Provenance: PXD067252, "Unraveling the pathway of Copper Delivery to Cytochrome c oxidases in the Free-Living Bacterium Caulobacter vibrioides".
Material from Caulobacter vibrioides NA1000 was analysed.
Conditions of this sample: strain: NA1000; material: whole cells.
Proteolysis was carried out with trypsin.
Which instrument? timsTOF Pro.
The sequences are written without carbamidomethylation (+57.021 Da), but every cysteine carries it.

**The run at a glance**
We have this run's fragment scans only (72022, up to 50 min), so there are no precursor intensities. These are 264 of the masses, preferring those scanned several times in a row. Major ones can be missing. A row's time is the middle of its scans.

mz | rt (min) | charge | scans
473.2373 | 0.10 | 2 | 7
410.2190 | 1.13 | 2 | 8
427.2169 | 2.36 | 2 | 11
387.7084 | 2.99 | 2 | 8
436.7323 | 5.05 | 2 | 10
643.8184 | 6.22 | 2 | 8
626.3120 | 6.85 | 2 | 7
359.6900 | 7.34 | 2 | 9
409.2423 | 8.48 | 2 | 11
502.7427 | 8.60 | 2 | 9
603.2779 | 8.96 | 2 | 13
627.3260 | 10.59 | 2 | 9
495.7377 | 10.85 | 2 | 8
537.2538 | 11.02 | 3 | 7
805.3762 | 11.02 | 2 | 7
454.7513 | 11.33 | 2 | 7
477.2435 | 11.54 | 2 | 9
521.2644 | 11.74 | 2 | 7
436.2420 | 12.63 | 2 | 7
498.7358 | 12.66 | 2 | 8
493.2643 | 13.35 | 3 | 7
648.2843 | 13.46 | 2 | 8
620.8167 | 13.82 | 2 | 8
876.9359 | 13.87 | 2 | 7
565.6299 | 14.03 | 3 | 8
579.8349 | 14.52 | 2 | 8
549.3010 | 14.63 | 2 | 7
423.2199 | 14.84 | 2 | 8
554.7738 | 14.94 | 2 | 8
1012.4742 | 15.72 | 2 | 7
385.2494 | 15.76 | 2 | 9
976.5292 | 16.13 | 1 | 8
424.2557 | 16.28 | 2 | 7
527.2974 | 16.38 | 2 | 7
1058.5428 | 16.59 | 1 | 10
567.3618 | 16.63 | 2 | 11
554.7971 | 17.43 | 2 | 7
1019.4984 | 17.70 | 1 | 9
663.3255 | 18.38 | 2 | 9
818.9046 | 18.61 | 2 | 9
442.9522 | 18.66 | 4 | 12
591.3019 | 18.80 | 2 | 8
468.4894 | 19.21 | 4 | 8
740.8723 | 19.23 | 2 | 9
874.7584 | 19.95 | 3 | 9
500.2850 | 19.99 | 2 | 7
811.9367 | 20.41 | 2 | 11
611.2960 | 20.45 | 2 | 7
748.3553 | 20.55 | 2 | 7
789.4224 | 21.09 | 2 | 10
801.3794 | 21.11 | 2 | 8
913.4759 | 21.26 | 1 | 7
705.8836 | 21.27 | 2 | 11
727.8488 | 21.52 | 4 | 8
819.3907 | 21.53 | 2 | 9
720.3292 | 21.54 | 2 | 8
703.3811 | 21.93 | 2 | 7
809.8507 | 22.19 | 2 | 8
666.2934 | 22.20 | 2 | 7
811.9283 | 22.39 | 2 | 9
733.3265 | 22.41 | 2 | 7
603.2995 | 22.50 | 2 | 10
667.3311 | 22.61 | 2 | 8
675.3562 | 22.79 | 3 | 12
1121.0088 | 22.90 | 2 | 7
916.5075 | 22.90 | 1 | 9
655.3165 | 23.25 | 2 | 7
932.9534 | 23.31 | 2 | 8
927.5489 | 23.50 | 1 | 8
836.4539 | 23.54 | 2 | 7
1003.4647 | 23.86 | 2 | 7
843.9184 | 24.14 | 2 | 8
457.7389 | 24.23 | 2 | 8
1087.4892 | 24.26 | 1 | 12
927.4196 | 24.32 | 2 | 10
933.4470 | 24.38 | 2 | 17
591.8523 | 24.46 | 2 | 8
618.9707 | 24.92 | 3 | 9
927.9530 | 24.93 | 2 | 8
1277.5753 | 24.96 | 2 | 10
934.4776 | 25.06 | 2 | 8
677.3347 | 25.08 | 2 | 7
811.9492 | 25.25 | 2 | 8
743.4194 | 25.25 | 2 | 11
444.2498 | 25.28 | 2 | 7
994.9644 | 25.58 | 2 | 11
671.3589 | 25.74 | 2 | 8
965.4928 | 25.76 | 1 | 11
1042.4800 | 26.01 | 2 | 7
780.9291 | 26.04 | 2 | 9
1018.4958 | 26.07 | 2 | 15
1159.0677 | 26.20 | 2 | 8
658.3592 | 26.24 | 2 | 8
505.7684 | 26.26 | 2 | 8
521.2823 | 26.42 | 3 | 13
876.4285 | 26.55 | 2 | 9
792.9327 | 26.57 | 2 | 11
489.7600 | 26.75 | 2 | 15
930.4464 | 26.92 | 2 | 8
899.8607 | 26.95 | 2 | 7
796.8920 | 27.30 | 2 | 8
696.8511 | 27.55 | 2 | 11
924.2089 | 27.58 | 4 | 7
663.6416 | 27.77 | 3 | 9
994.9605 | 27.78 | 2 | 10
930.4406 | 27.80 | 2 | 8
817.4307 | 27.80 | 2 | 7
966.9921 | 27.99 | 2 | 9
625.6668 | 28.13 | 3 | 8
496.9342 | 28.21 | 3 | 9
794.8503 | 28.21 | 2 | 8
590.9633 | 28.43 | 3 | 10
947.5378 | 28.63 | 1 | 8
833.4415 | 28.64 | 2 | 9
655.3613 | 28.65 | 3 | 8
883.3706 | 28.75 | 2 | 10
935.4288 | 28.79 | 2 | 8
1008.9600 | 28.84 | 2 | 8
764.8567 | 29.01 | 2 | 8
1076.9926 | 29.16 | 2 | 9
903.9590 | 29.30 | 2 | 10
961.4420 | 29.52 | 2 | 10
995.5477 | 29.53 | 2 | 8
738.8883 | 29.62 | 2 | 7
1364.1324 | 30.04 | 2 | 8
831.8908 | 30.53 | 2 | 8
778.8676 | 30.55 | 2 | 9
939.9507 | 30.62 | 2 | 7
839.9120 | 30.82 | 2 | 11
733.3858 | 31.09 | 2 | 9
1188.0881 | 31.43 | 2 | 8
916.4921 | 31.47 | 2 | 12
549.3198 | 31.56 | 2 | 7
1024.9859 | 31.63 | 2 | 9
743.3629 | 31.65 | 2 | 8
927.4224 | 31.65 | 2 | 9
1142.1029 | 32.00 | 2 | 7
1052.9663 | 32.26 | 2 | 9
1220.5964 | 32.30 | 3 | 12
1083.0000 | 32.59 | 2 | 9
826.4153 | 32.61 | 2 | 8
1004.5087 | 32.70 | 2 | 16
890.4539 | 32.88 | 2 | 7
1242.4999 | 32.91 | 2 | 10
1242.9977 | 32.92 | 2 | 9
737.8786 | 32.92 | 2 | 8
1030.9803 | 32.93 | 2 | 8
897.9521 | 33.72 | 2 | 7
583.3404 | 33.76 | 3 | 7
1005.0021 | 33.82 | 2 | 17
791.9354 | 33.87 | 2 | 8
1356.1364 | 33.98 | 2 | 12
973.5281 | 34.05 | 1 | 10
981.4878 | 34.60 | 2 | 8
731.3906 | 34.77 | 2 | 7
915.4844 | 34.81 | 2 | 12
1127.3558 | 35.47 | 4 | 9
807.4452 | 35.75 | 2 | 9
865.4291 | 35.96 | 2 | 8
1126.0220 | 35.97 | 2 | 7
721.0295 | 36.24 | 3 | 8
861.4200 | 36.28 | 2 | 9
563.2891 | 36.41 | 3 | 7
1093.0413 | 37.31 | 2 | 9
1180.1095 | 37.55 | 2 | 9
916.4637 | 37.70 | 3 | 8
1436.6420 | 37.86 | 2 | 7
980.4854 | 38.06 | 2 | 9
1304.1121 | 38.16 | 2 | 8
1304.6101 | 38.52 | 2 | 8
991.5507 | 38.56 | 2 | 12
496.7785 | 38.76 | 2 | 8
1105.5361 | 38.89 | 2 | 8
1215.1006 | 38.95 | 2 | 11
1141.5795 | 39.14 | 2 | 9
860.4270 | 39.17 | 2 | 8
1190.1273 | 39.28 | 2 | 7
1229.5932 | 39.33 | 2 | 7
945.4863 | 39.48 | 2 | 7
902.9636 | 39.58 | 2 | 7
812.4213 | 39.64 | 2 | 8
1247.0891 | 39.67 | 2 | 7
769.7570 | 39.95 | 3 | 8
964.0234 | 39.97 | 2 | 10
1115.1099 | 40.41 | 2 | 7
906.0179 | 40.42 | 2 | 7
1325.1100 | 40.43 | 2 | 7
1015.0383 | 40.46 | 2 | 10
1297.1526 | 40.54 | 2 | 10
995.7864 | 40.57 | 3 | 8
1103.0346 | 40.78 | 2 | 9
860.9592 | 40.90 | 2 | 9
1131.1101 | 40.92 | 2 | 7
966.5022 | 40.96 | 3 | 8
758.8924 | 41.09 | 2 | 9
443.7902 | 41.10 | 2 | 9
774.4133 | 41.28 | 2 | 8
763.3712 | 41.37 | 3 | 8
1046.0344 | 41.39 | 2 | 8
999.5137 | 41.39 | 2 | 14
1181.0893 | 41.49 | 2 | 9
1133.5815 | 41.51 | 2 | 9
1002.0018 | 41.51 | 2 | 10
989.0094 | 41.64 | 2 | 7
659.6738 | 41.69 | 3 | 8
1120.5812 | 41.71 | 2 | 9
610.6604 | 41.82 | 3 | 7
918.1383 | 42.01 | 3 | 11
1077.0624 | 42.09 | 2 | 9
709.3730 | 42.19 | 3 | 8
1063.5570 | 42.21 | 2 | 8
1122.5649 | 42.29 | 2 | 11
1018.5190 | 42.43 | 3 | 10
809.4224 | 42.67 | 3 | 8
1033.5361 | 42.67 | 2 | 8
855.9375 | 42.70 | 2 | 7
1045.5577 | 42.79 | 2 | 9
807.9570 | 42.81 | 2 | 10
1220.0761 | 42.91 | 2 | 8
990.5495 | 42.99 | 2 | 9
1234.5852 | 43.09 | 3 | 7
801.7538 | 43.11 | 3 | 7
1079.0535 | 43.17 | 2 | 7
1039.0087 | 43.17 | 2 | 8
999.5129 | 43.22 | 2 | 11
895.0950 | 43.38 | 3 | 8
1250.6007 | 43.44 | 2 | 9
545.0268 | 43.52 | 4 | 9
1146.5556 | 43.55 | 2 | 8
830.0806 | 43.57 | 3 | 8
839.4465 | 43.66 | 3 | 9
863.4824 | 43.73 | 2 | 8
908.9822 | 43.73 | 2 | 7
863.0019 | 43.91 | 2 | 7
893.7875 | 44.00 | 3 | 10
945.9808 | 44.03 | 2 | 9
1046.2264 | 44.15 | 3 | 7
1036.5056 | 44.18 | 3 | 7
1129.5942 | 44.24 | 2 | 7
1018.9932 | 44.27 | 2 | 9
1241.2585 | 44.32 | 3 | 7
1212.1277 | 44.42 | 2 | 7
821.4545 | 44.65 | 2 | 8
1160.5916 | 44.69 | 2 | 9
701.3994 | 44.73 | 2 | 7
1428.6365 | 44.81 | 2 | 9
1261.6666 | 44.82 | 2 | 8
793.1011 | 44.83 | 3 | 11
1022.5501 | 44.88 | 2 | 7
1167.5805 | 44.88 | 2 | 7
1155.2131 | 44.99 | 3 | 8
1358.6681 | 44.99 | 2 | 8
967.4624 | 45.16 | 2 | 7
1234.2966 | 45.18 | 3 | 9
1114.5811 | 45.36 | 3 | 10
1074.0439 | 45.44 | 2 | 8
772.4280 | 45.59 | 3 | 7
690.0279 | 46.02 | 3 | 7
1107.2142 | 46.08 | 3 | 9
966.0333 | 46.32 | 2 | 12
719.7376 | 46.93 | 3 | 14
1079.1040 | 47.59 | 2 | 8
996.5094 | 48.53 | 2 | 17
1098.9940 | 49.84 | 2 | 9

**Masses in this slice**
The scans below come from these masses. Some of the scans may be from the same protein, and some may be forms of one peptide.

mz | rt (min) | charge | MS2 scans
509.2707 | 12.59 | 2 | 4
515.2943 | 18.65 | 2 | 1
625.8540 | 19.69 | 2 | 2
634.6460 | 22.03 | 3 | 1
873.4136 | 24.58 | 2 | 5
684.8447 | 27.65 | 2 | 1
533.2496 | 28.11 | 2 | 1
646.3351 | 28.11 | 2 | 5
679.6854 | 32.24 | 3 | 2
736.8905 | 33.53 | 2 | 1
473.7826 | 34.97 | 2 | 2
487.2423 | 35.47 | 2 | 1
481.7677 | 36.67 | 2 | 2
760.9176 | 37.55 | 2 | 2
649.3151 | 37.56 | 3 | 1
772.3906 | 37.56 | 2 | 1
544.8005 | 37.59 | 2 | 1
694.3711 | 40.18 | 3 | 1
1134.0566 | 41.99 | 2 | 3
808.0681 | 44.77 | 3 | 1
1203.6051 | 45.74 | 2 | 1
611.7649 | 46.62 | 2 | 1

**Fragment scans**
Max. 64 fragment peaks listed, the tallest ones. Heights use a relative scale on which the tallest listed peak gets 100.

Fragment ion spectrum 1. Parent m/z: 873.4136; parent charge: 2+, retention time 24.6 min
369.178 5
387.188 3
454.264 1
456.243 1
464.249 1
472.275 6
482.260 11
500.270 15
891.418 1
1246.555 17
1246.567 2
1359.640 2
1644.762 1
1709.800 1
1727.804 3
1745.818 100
Ranking:
1. TPSTIPEESETGVEGGR (90%)
Source protein: LacI-family transcriptional regulator (CCNA_01556, A0A0H3C7Q7)
Identified fragments:
  891.418 y9
  1246.555 y12
  1359.640 y13
  1644.762 y16
  387.188 b4
  500.270 b5
  369.178 b4-H2O
  482.260 b5-H2O
  472.275 a5
  1745.818 prec

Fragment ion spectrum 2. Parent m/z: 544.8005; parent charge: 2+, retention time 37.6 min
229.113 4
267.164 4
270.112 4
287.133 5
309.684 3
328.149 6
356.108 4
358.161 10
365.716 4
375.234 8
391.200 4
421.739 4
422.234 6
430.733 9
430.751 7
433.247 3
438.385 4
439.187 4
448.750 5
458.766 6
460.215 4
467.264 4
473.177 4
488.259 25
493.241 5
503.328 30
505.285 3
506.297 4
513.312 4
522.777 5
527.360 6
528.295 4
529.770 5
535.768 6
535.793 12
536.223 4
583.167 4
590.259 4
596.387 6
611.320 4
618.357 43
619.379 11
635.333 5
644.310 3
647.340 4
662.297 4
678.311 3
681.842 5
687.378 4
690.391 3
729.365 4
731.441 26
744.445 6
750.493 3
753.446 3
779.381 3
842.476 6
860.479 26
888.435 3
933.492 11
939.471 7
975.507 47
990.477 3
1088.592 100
Ranking:
1. IDEIDKISR (99%)
Source protein: ATP-dependent Clp protease ATP-binding subunit ClpX (clpX, B8GX14)
Identified fragments:
  375.234 y3
  503.328 y4
  618.357 y5
  309.684 y5(2+)
  731.441 y6
  860.479 y7
  430.751 y7(2+)
  975.507 y8
  488.259 y8(2+)
  358.161 b3
  842.476 y7-H2O
  421.739 y7-H2O(2+)
  422.234 y7-NH3(2+)
  535.793 prec-H2O(2+)
  1088.592 prec

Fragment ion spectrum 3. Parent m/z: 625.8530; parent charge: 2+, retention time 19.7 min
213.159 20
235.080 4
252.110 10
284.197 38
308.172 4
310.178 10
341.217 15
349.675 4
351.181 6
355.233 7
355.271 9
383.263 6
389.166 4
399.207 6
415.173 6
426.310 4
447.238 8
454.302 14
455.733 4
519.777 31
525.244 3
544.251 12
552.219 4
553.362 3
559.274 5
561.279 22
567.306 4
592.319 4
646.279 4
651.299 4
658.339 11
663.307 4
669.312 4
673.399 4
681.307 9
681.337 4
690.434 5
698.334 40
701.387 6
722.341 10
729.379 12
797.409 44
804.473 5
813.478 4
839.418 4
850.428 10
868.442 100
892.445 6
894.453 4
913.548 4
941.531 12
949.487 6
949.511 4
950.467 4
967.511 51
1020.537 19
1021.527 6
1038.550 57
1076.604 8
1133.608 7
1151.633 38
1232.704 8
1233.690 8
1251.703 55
Ranking:
1. VLAVAVHNHYK (99%)
Source protein: ATP-dependent Clp protease ATP-binding subunit ClpX (clpX, B8GX14)
Identified fragments:
  310.178 y2
  447.238 y3
  561.279 y4
  698.334 y5
  349.675 y5(2+)
  797.409 y6
  399.207 y6(2+)
  868.442 y7
  967.511 y8
  1038.550 y9
  519.777 y9(2+)
  1151.633 y10
  213.159 b2
  284.197 b3
  383.263 b4
  454.302 b5
  690.434 b7
  804.473 b8
  941.531 b9
  544.251 y4-NH3
  681.307 y5-NH3
  1021.527 y9-NH3
  355.271 a4
  426.310 a5
  252.110 internal HN
  308.172 internal AVH
  341.217 internal AVAV
  351.181 internal VHN
  355.233 internal LAVA
  389.166 internal HNH
  415.173 internal NHY

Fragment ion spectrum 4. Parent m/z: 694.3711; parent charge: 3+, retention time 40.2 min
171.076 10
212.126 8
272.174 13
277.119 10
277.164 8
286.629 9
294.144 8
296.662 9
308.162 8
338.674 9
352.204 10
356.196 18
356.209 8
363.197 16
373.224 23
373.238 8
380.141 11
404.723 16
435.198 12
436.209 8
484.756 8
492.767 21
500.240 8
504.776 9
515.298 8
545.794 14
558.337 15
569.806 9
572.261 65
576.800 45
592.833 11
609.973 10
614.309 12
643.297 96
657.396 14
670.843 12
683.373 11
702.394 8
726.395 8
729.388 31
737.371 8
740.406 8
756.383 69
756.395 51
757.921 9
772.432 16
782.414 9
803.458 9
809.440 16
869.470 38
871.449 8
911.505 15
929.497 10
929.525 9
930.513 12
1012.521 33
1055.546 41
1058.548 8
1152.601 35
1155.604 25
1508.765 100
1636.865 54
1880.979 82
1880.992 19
Ranking:
1. SLPFKPASTPWLLAHEMR (99%)
Source protein: ABC-2 type transport system permease protein (CCNA_00880, A0A0H3C6Q8)
Identified fragments:
  435.198 y3
  572.261 y4
  286.629 y4(2+)
  643.297 y5
  756.383 y6
  869.470 y7
  1055.546 y8
  1152.601 y9
  576.800 y9(2+)
  670.843 y11(2+)
  1508.765 y13
  1636.865 y14
  1880.979 y16
  929.497 b9
  911.505 b9-H2O
  504.776 b10-H2O(2+)
  373.224 internal PFK

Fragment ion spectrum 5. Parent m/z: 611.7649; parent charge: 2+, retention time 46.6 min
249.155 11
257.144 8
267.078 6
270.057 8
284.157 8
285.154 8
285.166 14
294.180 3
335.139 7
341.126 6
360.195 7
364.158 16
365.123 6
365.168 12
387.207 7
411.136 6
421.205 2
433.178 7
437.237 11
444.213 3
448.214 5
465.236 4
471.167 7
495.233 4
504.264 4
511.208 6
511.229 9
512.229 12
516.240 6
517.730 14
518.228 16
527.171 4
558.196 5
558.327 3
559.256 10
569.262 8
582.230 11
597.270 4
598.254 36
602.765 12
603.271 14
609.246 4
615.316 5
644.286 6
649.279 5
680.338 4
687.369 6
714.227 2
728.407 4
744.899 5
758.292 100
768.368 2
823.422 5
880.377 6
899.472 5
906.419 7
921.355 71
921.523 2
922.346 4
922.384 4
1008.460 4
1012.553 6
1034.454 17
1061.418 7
Ranking:
1. STLYCSFCGK (99%)
Source protein: ATP-dependent Clp protease ATP-binding subunit ClpX (clpX, B8GX14)
Identified fragments:
  364.158 y3
  511.229 y4
  598.254 y5
  758.292 y6
  921.355 y7
  1034.454 y8
  517.730 y8(2+)
  465.236 b4
  284.157 b3-H2O
  437.237 a4
  602.765 prec-H2O(2+)
  365.123 internal FCG
  558.196 internal YCSF
  518.228 y8(2+) M+1
  603.271 prec-H2O(2+) M+1

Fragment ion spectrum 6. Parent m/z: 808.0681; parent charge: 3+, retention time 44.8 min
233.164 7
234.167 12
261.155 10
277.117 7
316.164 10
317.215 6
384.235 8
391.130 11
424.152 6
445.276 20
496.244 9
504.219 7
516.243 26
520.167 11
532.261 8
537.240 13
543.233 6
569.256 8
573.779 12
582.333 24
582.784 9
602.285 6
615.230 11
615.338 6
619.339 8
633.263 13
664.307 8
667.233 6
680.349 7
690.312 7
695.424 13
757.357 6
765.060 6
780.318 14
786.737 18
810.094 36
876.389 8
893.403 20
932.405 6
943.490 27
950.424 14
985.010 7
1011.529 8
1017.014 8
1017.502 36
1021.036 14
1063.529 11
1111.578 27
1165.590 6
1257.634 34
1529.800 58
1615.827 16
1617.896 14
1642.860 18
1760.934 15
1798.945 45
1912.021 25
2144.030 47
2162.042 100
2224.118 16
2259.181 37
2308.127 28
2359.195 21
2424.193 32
Ranking:
1. LFEM(ox)ENIGLTFTEDALHQVAK (99%)
Source protein: ATP-dependent Clp protease ATP-binding subunit ClpX (clpX, B8GX14)
Identified fragments:
  317.215 y3
  445.276 y4
  582.333 y5
  695.424 y6
  1111.578 y10
  680.349 y12(2+)
  1529.800 y14
  1642.860 y15
  943.490 y17(2+)
  1017.014 y18(2+)
  2162.042 y19
  261.155 b2
  537.240 b4
  780.318 b6
  893.403 b7
  950.424 b8
  1063.529 b9
  985.010 y18-CH4SO(2+)
  2144.030 y19-H2O
  602.285 b5-CH4SO
  876.389 b7-NH3
  932.405 b8-H2O
  233.164 a2
  786.737 prec-CH4SO(3+)
  277.117 internal FE
  391.130 internal M(ox)EN
  424.152 internal FEM(ox)
  520.167 internal EM(ox)EN

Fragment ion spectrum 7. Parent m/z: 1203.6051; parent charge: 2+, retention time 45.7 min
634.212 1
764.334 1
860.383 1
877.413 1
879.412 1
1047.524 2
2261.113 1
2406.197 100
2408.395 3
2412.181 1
Compared with scan 6, the neutral mass is about 15.99 Da lighter. Shifted by that mass: scan 6's b6 to 764.334, b7 to 877.413, b9 to 1047.524.
Ranking:
1. LFEMENIGLTFTEDALHQVAK (60%)
2. other (40%)
Source protein: ATP-dependent Clp protease ATP-binding subunit ClpX (clpX, B8GX14), if the peptide is right
Identified fragments:
  764.334 b6
  877.413 b7
  1047.524 b9
  860.383 b7-NH3
  2406.197 prec

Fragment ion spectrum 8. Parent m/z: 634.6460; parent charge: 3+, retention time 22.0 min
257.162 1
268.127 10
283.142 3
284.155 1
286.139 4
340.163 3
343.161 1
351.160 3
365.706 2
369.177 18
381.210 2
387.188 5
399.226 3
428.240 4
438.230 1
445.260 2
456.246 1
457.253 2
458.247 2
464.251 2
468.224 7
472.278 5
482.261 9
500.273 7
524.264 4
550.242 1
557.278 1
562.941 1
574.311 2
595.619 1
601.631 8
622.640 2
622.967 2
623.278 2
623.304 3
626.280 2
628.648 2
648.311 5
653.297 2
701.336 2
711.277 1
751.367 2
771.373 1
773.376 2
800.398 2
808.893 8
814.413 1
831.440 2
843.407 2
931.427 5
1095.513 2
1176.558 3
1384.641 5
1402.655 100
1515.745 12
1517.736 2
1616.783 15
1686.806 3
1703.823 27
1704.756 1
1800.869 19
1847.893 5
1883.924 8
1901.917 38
Compared with scan 1, the neutral mass is about 156.10 Da heavier. Recurring here: scan 1's b4 and b5. Moved by the same mass: scan 1's y12 to 1402.655 (y13 here), y13 to 1515.745 (y14 here), y16 to 1800.869 (y17 here).
Ranking:
1. TPSTIPEESETGVEGGRR (99%)
Source protein: LacI-family transcriptional regulator (CCNA_01556, A0A0H3C7Q7)
Identified fragments:
  445.260 y4
  574.311 y5
  365.706 y7(2+)
  831.440 y8
  524.264 y10(2+)
  1176.558 y11
  653.297 y12(2+)
  1402.655 y13
  1515.745 y14
  1616.783 y15
  808.893 y15(2+)
  1703.823 y16
  1800.869 y17
  286.139 b3
  387.188 b4
  500.273 b5
  428.240 y4-NH3
  557.278 y5-NH3
  814.413 y8-NH3
  1384.641 y13-H2O
  800.398 y15-NH3(2+)
  1686.806 y16-NH3
  843.407 y16-H2O(2+)
  268.127 b3-H2O
  369.177 b4-H2O
  482.261 b5-H2O
  472.278 a5
  628.648 prec-H2O(3+)
  1901.917 prec
  343.161 internal GVEG
  399.226 internal PSTI

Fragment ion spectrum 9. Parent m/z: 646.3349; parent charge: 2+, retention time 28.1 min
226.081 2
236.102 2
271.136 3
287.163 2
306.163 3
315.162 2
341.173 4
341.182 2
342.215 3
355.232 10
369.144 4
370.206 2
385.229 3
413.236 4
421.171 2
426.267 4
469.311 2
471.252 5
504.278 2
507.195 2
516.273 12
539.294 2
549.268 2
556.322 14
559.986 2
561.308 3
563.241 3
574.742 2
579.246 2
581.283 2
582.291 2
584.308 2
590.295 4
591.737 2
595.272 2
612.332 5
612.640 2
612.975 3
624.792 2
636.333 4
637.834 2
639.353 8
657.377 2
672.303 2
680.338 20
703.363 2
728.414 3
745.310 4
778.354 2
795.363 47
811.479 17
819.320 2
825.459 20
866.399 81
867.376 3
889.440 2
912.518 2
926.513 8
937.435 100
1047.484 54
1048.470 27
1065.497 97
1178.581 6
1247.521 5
Ranking:
1. LLQAADYNVER (99%)
Source protein: ATP-dependent Clp protease ATP-binding subunit ClpX (clpX, B8GX14)
Identified fragments:
  680.338 y5
  795.363 y6
  866.399 y7
  937.435 y8
  1065.497 y9
  1178.581 y10
  355.232 b3
  426.267 b4
  612.332 b6
  889.440 b8
  1047.484 y9-H2O
  1048.470 y9-NH3
  581.283 y10-NH3(2+)
  421.171 internal AADY

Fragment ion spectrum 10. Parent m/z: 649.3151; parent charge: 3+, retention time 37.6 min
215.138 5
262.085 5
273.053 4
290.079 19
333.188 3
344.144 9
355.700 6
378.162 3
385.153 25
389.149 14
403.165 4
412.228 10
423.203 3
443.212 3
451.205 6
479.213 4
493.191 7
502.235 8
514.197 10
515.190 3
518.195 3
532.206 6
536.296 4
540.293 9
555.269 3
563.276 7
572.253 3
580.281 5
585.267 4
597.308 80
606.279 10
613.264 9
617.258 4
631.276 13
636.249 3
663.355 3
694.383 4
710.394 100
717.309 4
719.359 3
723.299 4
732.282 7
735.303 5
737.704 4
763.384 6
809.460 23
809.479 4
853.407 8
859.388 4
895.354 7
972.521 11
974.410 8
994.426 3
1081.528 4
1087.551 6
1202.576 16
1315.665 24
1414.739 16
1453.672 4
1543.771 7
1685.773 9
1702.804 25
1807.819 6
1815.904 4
Ranking:
1. EICEVLDDYVIGQGHAK (98%)
Source protein: ATP-dependent Clp protease ATP-binding subunit ClpX (clpX, B8GX14)
Identified fragments:
  412.228 y4
  540.293 y5
  597.308 y6
  710.394 y7
  355.700 y7(2+)
  809.460 y8
  972.521 y9
  1087.551 y10
  1202.576 y11
  1315.665 y12
  1414.739 y13
  1543.771 y14
  403.165 b3
  532.206 b4
  631.276 b5
  859.388 b7
  974.410 b8
  580.281 y6-NH3
  763.384 y14-H2O(2+)
  1685.773 y15-H2O
  385.153 b3-H2O
  514.197 b4-H2O
  613.264 b5-H2O
  215.138 a2
  262.085 internal CE-CO
  290.079 internal CE
  344.144 internal LDD
  389.149 internal CEV
  443.212 internal VLDD
  493.191 internal DDYV
  502.235 internal ICEV

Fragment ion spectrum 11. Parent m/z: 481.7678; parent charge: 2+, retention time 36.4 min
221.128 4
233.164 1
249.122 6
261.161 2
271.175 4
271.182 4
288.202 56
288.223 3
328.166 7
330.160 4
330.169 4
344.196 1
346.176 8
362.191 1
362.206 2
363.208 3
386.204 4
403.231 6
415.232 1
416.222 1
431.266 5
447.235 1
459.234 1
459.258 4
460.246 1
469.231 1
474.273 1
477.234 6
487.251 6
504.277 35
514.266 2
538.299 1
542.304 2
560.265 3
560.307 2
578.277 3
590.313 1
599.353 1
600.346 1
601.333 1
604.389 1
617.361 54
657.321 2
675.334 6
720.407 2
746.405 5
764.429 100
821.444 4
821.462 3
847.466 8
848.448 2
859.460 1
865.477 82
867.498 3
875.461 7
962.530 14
Ranking:
1. PTFLTDIR (99%)
Source protein: LacI-family transcriptional regulator (CCNA_01556, A0A0H3C7Q7)
Identified fragments:
  288.202 y2
  403.231 y3
  504.277 y4
  617.361 y5
  764.429 y6
  865.477 y7
  346.176 b3
  459.258 b4
  560.307 b5
  675.334 b6
  271.175 y2-NH3
  386.204 y3-NH3
  487.251 y4-NH3
  599.353 y5-H2O
  847.466 y7-H2O
  848.448 y7-NH3
  328.166 b3-H2O
  657.321 b6-H2O
  431.266 a4
  962.530 prec
  221.128 internal TF-CO
  233.164 internal FL-CO
  249.122 internal TF
  261.161 internal FL
  344.196 internal TFL-H2O
  362.206 internal TFL
  477.234 internal FLTD

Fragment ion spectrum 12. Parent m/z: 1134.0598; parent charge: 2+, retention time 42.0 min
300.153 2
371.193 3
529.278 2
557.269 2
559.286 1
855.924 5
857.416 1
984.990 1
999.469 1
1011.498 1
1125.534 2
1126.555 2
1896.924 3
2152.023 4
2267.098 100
Ranking:
1. DLAAWPGVNSASVEHQWFRP (90%)
Source protein: Uncharacterized protein (CCNA_01093, A0A0H3C754)
Identified fragments:
  999.469 y7
  855.924 y15(2+)
  1896.924 y16
  300.153 b3
  371.193 b4
  557.269 b5
  1011.498 b10
  2152.023 b19
  529.278 a5
  1125.534 prec-NH3(2+)
  2267.098 prec

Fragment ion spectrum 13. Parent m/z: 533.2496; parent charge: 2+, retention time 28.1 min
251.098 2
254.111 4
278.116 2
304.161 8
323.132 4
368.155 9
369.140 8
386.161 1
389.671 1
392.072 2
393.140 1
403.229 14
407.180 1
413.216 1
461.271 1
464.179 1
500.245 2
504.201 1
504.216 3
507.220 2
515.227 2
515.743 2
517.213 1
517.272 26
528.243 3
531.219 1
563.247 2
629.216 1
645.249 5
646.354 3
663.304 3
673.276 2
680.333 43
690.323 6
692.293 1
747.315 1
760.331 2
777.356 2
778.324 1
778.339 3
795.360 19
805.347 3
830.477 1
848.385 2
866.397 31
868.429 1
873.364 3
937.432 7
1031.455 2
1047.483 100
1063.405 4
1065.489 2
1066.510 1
Relative to scan 9, this peptide measures about 226.17 Da lighter. Shared peaks include that scan's y5, y6, y7 and y8. Shifted by that mass: that scan's b6 to 386.161 (b4 here).
Ranking:
1. QAADYNVER (99%)
Source protein: ATP-dependent Clp protease ATP-binding subunit ClpX (clpX, B8GX14)
Identified fragments:
  304.161 y2
  403.229 y3
  517.272 y4
  680.333 y5
  795.360 y6
  866.397 y7
  937.432 y8
  386.161 b4
  500.245 y4-NH3
  663.304 y5-NH3
  777.356 y6-H2O
  778.339 y6-NH3
  389.671 y6-NH3(2+)
  848.385 y7-H2O
  254.111 b3-NH3
  368.155 b4-H2O
  369.140 b4-NH3
  531.219 b5-H2O
  873.364 b8-H2O
  1065.489 prec
  393.140 internal DYN
  464.179 internal ADYN

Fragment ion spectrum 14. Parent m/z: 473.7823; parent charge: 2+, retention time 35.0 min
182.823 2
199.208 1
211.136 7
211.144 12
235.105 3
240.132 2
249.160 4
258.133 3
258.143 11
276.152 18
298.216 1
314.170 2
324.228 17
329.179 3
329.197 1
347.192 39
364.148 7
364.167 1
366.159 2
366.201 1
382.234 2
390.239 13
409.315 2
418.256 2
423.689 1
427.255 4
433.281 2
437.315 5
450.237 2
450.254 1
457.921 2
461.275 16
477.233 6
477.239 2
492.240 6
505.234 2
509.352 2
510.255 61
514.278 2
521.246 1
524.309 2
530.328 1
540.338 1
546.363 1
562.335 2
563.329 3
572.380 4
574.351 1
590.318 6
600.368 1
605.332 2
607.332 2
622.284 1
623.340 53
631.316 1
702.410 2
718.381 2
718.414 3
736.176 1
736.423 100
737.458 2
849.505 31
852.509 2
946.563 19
Ranking:
1. PLLIYAEK (99%)
Source protein: ATP-dependent Clp protease ATP-binding subunit ClpX (clpX, B8GX14)
Identified fragments:
  276.152 y2
  347.192 y3
  510.255 y4
  623.340 y5
  736.423 y6
  849.505 y7
  211.144 b2
  324.228 b3
  437.315 b4
  600.368 b5
  258.143 y2-H2O
  329.179 y3-H2O
  492.240 y4-H2O
  605.332 y5-H2O
  718.414 y6-H2O
  409.315 a4
  572.380 a5
  946.563 prec
  235.105 internal YA
  364.148 internal YAE
  390.239 internal LIY
  461.275 internal LIYA
  477.233 internal IYAE

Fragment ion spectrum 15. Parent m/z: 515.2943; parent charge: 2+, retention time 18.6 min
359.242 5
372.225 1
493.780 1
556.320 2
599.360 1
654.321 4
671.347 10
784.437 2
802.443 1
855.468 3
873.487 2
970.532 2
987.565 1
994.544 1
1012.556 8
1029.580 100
Ranking:
1. RATINDIAR (99%)
Source protein: LacI-family transcriptional regulator (CCNA_01556, A0A0H3C7Q7)
Identified fragments:
  359.242 y3
  802.443 y7
  873.487 y8
  556.320 b5
  671.347 b6
  784.437 b7
  855.468 b8
  654.321 b6-NH3
  1029.580 prec

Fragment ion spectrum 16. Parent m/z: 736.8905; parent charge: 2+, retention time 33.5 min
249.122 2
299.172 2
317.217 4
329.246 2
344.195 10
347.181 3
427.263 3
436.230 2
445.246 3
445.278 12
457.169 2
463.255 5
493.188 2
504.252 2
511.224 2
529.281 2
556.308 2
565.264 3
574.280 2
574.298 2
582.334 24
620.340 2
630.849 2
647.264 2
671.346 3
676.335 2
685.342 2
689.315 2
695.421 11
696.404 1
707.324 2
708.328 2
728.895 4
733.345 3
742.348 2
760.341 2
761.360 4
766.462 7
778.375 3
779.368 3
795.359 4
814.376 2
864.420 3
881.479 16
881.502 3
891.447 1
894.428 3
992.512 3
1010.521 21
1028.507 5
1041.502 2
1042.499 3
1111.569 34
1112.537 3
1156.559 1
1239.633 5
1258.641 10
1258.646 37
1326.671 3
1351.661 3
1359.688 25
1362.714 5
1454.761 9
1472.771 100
Against scan 6, the neutral mass is about 949.42 Da lighter. Recurring here: that scan's y3, y4, y5, y6 and y10.
Ranking:
1. LTFTEDALHQVAK (99%)
Source protein: ATP-dependent Clp protease ATP-binding subunit ClpX (clpX, B8GX14)
Identified fragments:
  317.217 y3
  445.278 y4
  582.334 y5
  695.421 y6
  766.462 y7
  881.479 y8
  1010.521 y9
  1111.569 y10
  1258.641 y11
  1359.688 y12
  463.255 b4
  707.324 b6
  778.375 b7
  891.447 b8
  1028.507 b9
  1156.559 b10
  1326.671 b12
  427.263 y4-H2O
  992.512 y9-H2O
  671.346 y12-H2O(2+)
  344.195 b3-H2O
  445.246 b4-H2O
  574.280 b5-H2O
  689.315 b6-H2O
  760.341 b7-H2O
  1472.771 prec
  249.122 internal TF
  299.172 internal QVA
  436.230 internal HQVA
  493.188 internal FTED

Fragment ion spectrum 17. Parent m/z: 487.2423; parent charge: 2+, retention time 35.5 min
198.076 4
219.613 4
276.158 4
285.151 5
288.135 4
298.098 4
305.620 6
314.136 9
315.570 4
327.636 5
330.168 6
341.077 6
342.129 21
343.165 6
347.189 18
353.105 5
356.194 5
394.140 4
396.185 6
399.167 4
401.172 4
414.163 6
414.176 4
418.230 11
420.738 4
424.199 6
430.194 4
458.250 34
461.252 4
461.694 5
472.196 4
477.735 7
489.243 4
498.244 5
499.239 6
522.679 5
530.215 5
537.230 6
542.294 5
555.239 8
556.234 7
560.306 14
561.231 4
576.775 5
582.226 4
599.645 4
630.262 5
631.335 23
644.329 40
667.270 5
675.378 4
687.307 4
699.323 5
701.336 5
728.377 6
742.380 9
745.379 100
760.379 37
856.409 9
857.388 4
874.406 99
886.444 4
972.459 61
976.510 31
Ranking: unidentified

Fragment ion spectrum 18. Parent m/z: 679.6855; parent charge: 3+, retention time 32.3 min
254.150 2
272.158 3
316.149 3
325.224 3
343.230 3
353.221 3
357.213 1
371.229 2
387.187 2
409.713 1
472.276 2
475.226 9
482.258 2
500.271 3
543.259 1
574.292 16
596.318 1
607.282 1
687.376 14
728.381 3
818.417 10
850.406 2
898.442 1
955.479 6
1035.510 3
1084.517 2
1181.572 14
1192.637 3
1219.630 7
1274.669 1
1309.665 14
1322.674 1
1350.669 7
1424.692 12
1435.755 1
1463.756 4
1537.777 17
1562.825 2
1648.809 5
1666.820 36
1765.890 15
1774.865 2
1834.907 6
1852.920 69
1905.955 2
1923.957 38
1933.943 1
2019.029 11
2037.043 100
Ranking:
1. IASVELDKPEHMIVGQDR (99%)
Source protein: LacI-family transcriptional regulator (CCNA_01556, A0A0H3C7Q7)
Identified fragments:
  475.226 y4
  574.292 y5
  687.376 y6
  818.417 y7
  409.713 y7(2+)
  955.479 y8
  1084.517 y9
  1181.572 y10
  1309.665 y11
  1424.692 y12
  1537.777 y13
  1666.820 y14
  1765.890 y15
  1852.920 y16
  1923.957 y17
  272.158 b3
  371.229 b4
  500.271 b5
  728.381 b7
  1219.630 b11
  1350.669 b12
  1463.756 b13
  1562.825 b14
  1648.809 y14-H2O
  1834.907 y16-H2O
  1905.955 y17-H2O
  254.150 b3-H2O
  353.221 b4-H2O
  482.258 b5-H2O
  472.276 a5
  1322.674 a12
  1435.755 a13
  2037.043 prec
  316.149 internal SVE
  357.213 internal LDK
  387.187 internal ASVE

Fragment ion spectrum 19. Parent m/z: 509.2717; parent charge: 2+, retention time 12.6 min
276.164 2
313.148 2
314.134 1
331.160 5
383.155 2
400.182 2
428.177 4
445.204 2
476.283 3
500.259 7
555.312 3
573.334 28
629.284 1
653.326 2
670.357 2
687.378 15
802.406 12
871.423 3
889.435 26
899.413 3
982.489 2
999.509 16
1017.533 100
Ranking:
1. KSDNPSITR (99%)
Source protein: ATP-dependent Clp protease ATP-binding subunit ClpX (clpX, B8GX14)
Identified fragments:
  276.164 y2
  476.283 y4
  573.334 y5
  687.378 y6
  802.406 y7
  889.435 y8
  331.160 b3
  445.204 b4
  629.284 b6
  670.357 y6-NH3
  871.423 y8-H2O
  313.148 b3-H2O
  314.134 b3-NH3
  428.177 b4-NH3
  500.259 prec-H2O(2+)
  1017.533 prec

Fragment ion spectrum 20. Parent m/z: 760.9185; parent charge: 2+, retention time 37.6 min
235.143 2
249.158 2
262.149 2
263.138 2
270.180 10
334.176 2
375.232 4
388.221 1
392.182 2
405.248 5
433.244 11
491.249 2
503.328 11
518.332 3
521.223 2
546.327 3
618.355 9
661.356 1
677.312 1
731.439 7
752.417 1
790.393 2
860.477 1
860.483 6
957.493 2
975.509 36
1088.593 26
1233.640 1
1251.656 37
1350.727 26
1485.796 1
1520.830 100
Against scan 2, the neutral mass is about 432.24 Da heavier. Shared peaks include that scan's y3, y4, y5, y6, y7 and y8. Moved by the same mass: that scan's b3 to 790.393 (b7 here).
Ranking:
1. GIVYIDEIDKISR (99%)
Source protein: ATP-dependent Clp protease ATP-binding subunit ClpX (clpX, B8GX14)
Identified fragments:
  262.149 y2
  375.232 y3
  503.328 y4
  618.355 y5
  731.439 y6
  860.483 y7
  975.509 y8
  1088.593 y9
  1251.656 y10
  1350.727 y11
  270.180 b3
  433.244 b4
  546.327 b5
  661.356 b6
  790.393 b7
  957.493 y8-H2O
  1233.640 y10-H2O
  405.248 a4
  518.332 a5
  1520.830 prec
  235.143 internal VY-CO
  263.138 internal VY
  392.182 internal YID
  491.249 internal VYID
  521.223 internal YIDE

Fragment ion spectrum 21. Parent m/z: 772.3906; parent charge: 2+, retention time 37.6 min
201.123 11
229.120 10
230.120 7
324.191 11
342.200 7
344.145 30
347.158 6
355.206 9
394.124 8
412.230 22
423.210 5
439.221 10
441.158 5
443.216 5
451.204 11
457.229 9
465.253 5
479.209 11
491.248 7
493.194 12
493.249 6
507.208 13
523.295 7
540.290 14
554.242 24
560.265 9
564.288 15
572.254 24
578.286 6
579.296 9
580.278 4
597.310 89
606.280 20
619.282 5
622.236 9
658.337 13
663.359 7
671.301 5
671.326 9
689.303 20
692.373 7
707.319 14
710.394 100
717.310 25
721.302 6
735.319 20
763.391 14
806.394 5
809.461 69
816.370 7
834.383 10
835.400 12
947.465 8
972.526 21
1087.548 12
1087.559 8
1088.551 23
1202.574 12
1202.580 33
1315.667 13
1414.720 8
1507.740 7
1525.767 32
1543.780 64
Compared with scan 10, this peptide measures about 402.16 Da lighter. Shared peaks include scan 10's y6, y7, y8, y9, y10, y11, y12 and y13. Shifted by that mass: that scan's b5 to 229.120 (b2 here), b7 to 457.229 (b4 here), b8 to 572.254 (b5 here).
Ranking:
1. EVLDDYVIGQGHAK (99%)
Source protein: ATP-dependent Clp protease ATP-binding subunit ClpX (clpX, B8GX14)
Identified fragments:
  355.206 y3
  412.230 y4
  540.290 y5
  597.310 y6
  710.394 y7
  809.461 y8
  972.526 y9
  1087.548 y10
  1202.580 y11
  1315.667 y12
  658.337 y12(2+)
  1414.720 y13
  229.120 b2
  342.200 b3
  457.229 b4
  572.254 b5
  735.319 b6
  834.383 b7
  947.465 b8
  580.278 y6-NH3
  324.191 b3-H2O
  439.221 b4-H2O
  554.242 b5-H2O
  717.310 b6-H2O
  816.370 b7-H2O
  201.123 a2
  707.319 a6
  806.394 a7
  763.391 prec-H2O(2+)
  1543.780 prec
  344.145 internal LDD
  394.124 internal DDY
  443.216 internal VLDD
  491.248 internal DYVI
  493.194 internal DDYV
  507.208 internal LDDY

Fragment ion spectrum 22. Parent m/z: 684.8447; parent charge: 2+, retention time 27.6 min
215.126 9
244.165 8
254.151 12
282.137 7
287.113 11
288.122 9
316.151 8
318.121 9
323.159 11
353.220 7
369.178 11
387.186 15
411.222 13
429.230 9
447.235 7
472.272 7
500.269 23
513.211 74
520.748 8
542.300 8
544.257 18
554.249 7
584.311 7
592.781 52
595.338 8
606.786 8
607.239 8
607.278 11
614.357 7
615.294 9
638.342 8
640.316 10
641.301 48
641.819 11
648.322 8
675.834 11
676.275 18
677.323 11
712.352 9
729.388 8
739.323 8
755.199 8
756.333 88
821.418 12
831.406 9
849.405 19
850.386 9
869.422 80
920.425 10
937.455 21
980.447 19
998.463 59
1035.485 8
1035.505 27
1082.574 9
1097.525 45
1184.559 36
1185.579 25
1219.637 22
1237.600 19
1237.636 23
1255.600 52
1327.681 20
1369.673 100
Relative to scan 18, the neutral mass is about 668.36 Da lighter. Recurring here: that scan's b5 and b11. Shifted by that mass: that scan's y8 to 287.113 (y2 here), y10 to 513.211 (y4 here), y11 to 641.301 (y5 here), y12 to 756.333 (y6 here), y13 to 869.422 (y7 here).
Ranking:
1. IASVELDKPEHM (99%)
Source protein: LacI-family transcriptional regulator (CCNA_01556, A0A0H3C7Q7)
Identified fragments:
  287.113 y2
  513.211 y4
  641.301 y5
  756.333 y6
  869.422 y7
  998.463 y8
  1097.525 y9
  1184.559 y10
  592.781 y10(2+)
  1255.600 y11
  500.269 b5
  1082.574 b10
  1219.637 b11
  980.447 y8-H2O
  1237.600 y11-H2O
  254.151 b3-H2O
  353.220 b4-H2O
  595.338 b6-H2O
  244.165 a3
  675.834 prec-H2O(2+)
  316.151 internal SVE
  387.186 internal ASVE

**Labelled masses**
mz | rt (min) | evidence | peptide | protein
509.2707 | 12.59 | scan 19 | KSDNPSITR | clpX
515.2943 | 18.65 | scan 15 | RATINDIAR | LacI-family transcriptional regulator (A0A0H3C7Q7)
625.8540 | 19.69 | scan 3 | VLAVAVHNHYK | clpX
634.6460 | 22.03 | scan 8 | TPSTIPEESETGVEGGRR | LacI-family transcriptional regulator (A0A0H3C7Q7)
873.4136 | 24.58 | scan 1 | TPSTIPEESETGVEGGR | LacI-family transcriptional regulator (A0A0H3C7Q7)
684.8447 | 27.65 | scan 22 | IASVELDKPEHM | LacI-family transcriptional regulator (A0A0H3C7Q7)
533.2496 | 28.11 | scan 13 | QAADYNVER | clpX
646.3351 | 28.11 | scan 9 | LLQAADYNVER | clpX
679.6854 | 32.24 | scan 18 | IASVELDKPEHMIVGQDR | LacI-family transcriptional regulator (A0A0H3C7Q7)
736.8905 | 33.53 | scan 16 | LTFTEDALHQVAK | clpX
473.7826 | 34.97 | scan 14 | PLLIYAEK | clpX
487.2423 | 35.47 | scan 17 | unassigned | -
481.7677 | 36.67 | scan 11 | PTFLTDIR | LacI-family transcriptional regulator (A0A0H3C7Q7)
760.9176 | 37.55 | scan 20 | GIVYIDEIDKISR | clpX
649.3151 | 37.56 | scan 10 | EICEVLDDYVIGQGHAK | clpX
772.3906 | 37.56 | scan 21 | EVLDDYVIGQGHAK | clpX
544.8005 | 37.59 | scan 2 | IDEIDKISR | clpX
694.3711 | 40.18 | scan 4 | SLPFKPASTPWLLAHEMR | ABC-2 type transport system permease protein (A0A0H3C6Q8)
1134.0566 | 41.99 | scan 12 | DLAAWPGVNSASVEHQWFRP | Uncharacterized protein (A0A0H3C754)
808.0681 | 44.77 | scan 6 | LFEM(ox)ENIGLTFTEDALHQVAK | clpX
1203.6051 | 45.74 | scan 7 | LFEMENIGLTFTEDALHQVAK (uncertain) | clpX, if the peptide is right
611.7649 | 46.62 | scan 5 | STLYCSFCGK | clpX

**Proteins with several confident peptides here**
- Scans 1, 8, 11, 15, 18 and 22: 6 peptides of LacI-family transcriptional regulator (CCNA_01556, A0A0H3C7Q7). These scans cover residues 6-32, 125-132 and 169-186 of its 357 residues.
- Scans 2, 3, 5, 6, 9, 10, 13, 14, 16, 19, 20 and 21: 12 peptides of ATP-dependent Clp protease ATP-binding subunit ClpX (clpX, B8GX14). These scans cover residues 11-20, 68-84, 86-96, 164-174, 178-199, 337-357 and 406-413 of its 420 residues. Scan 7 may belong here too.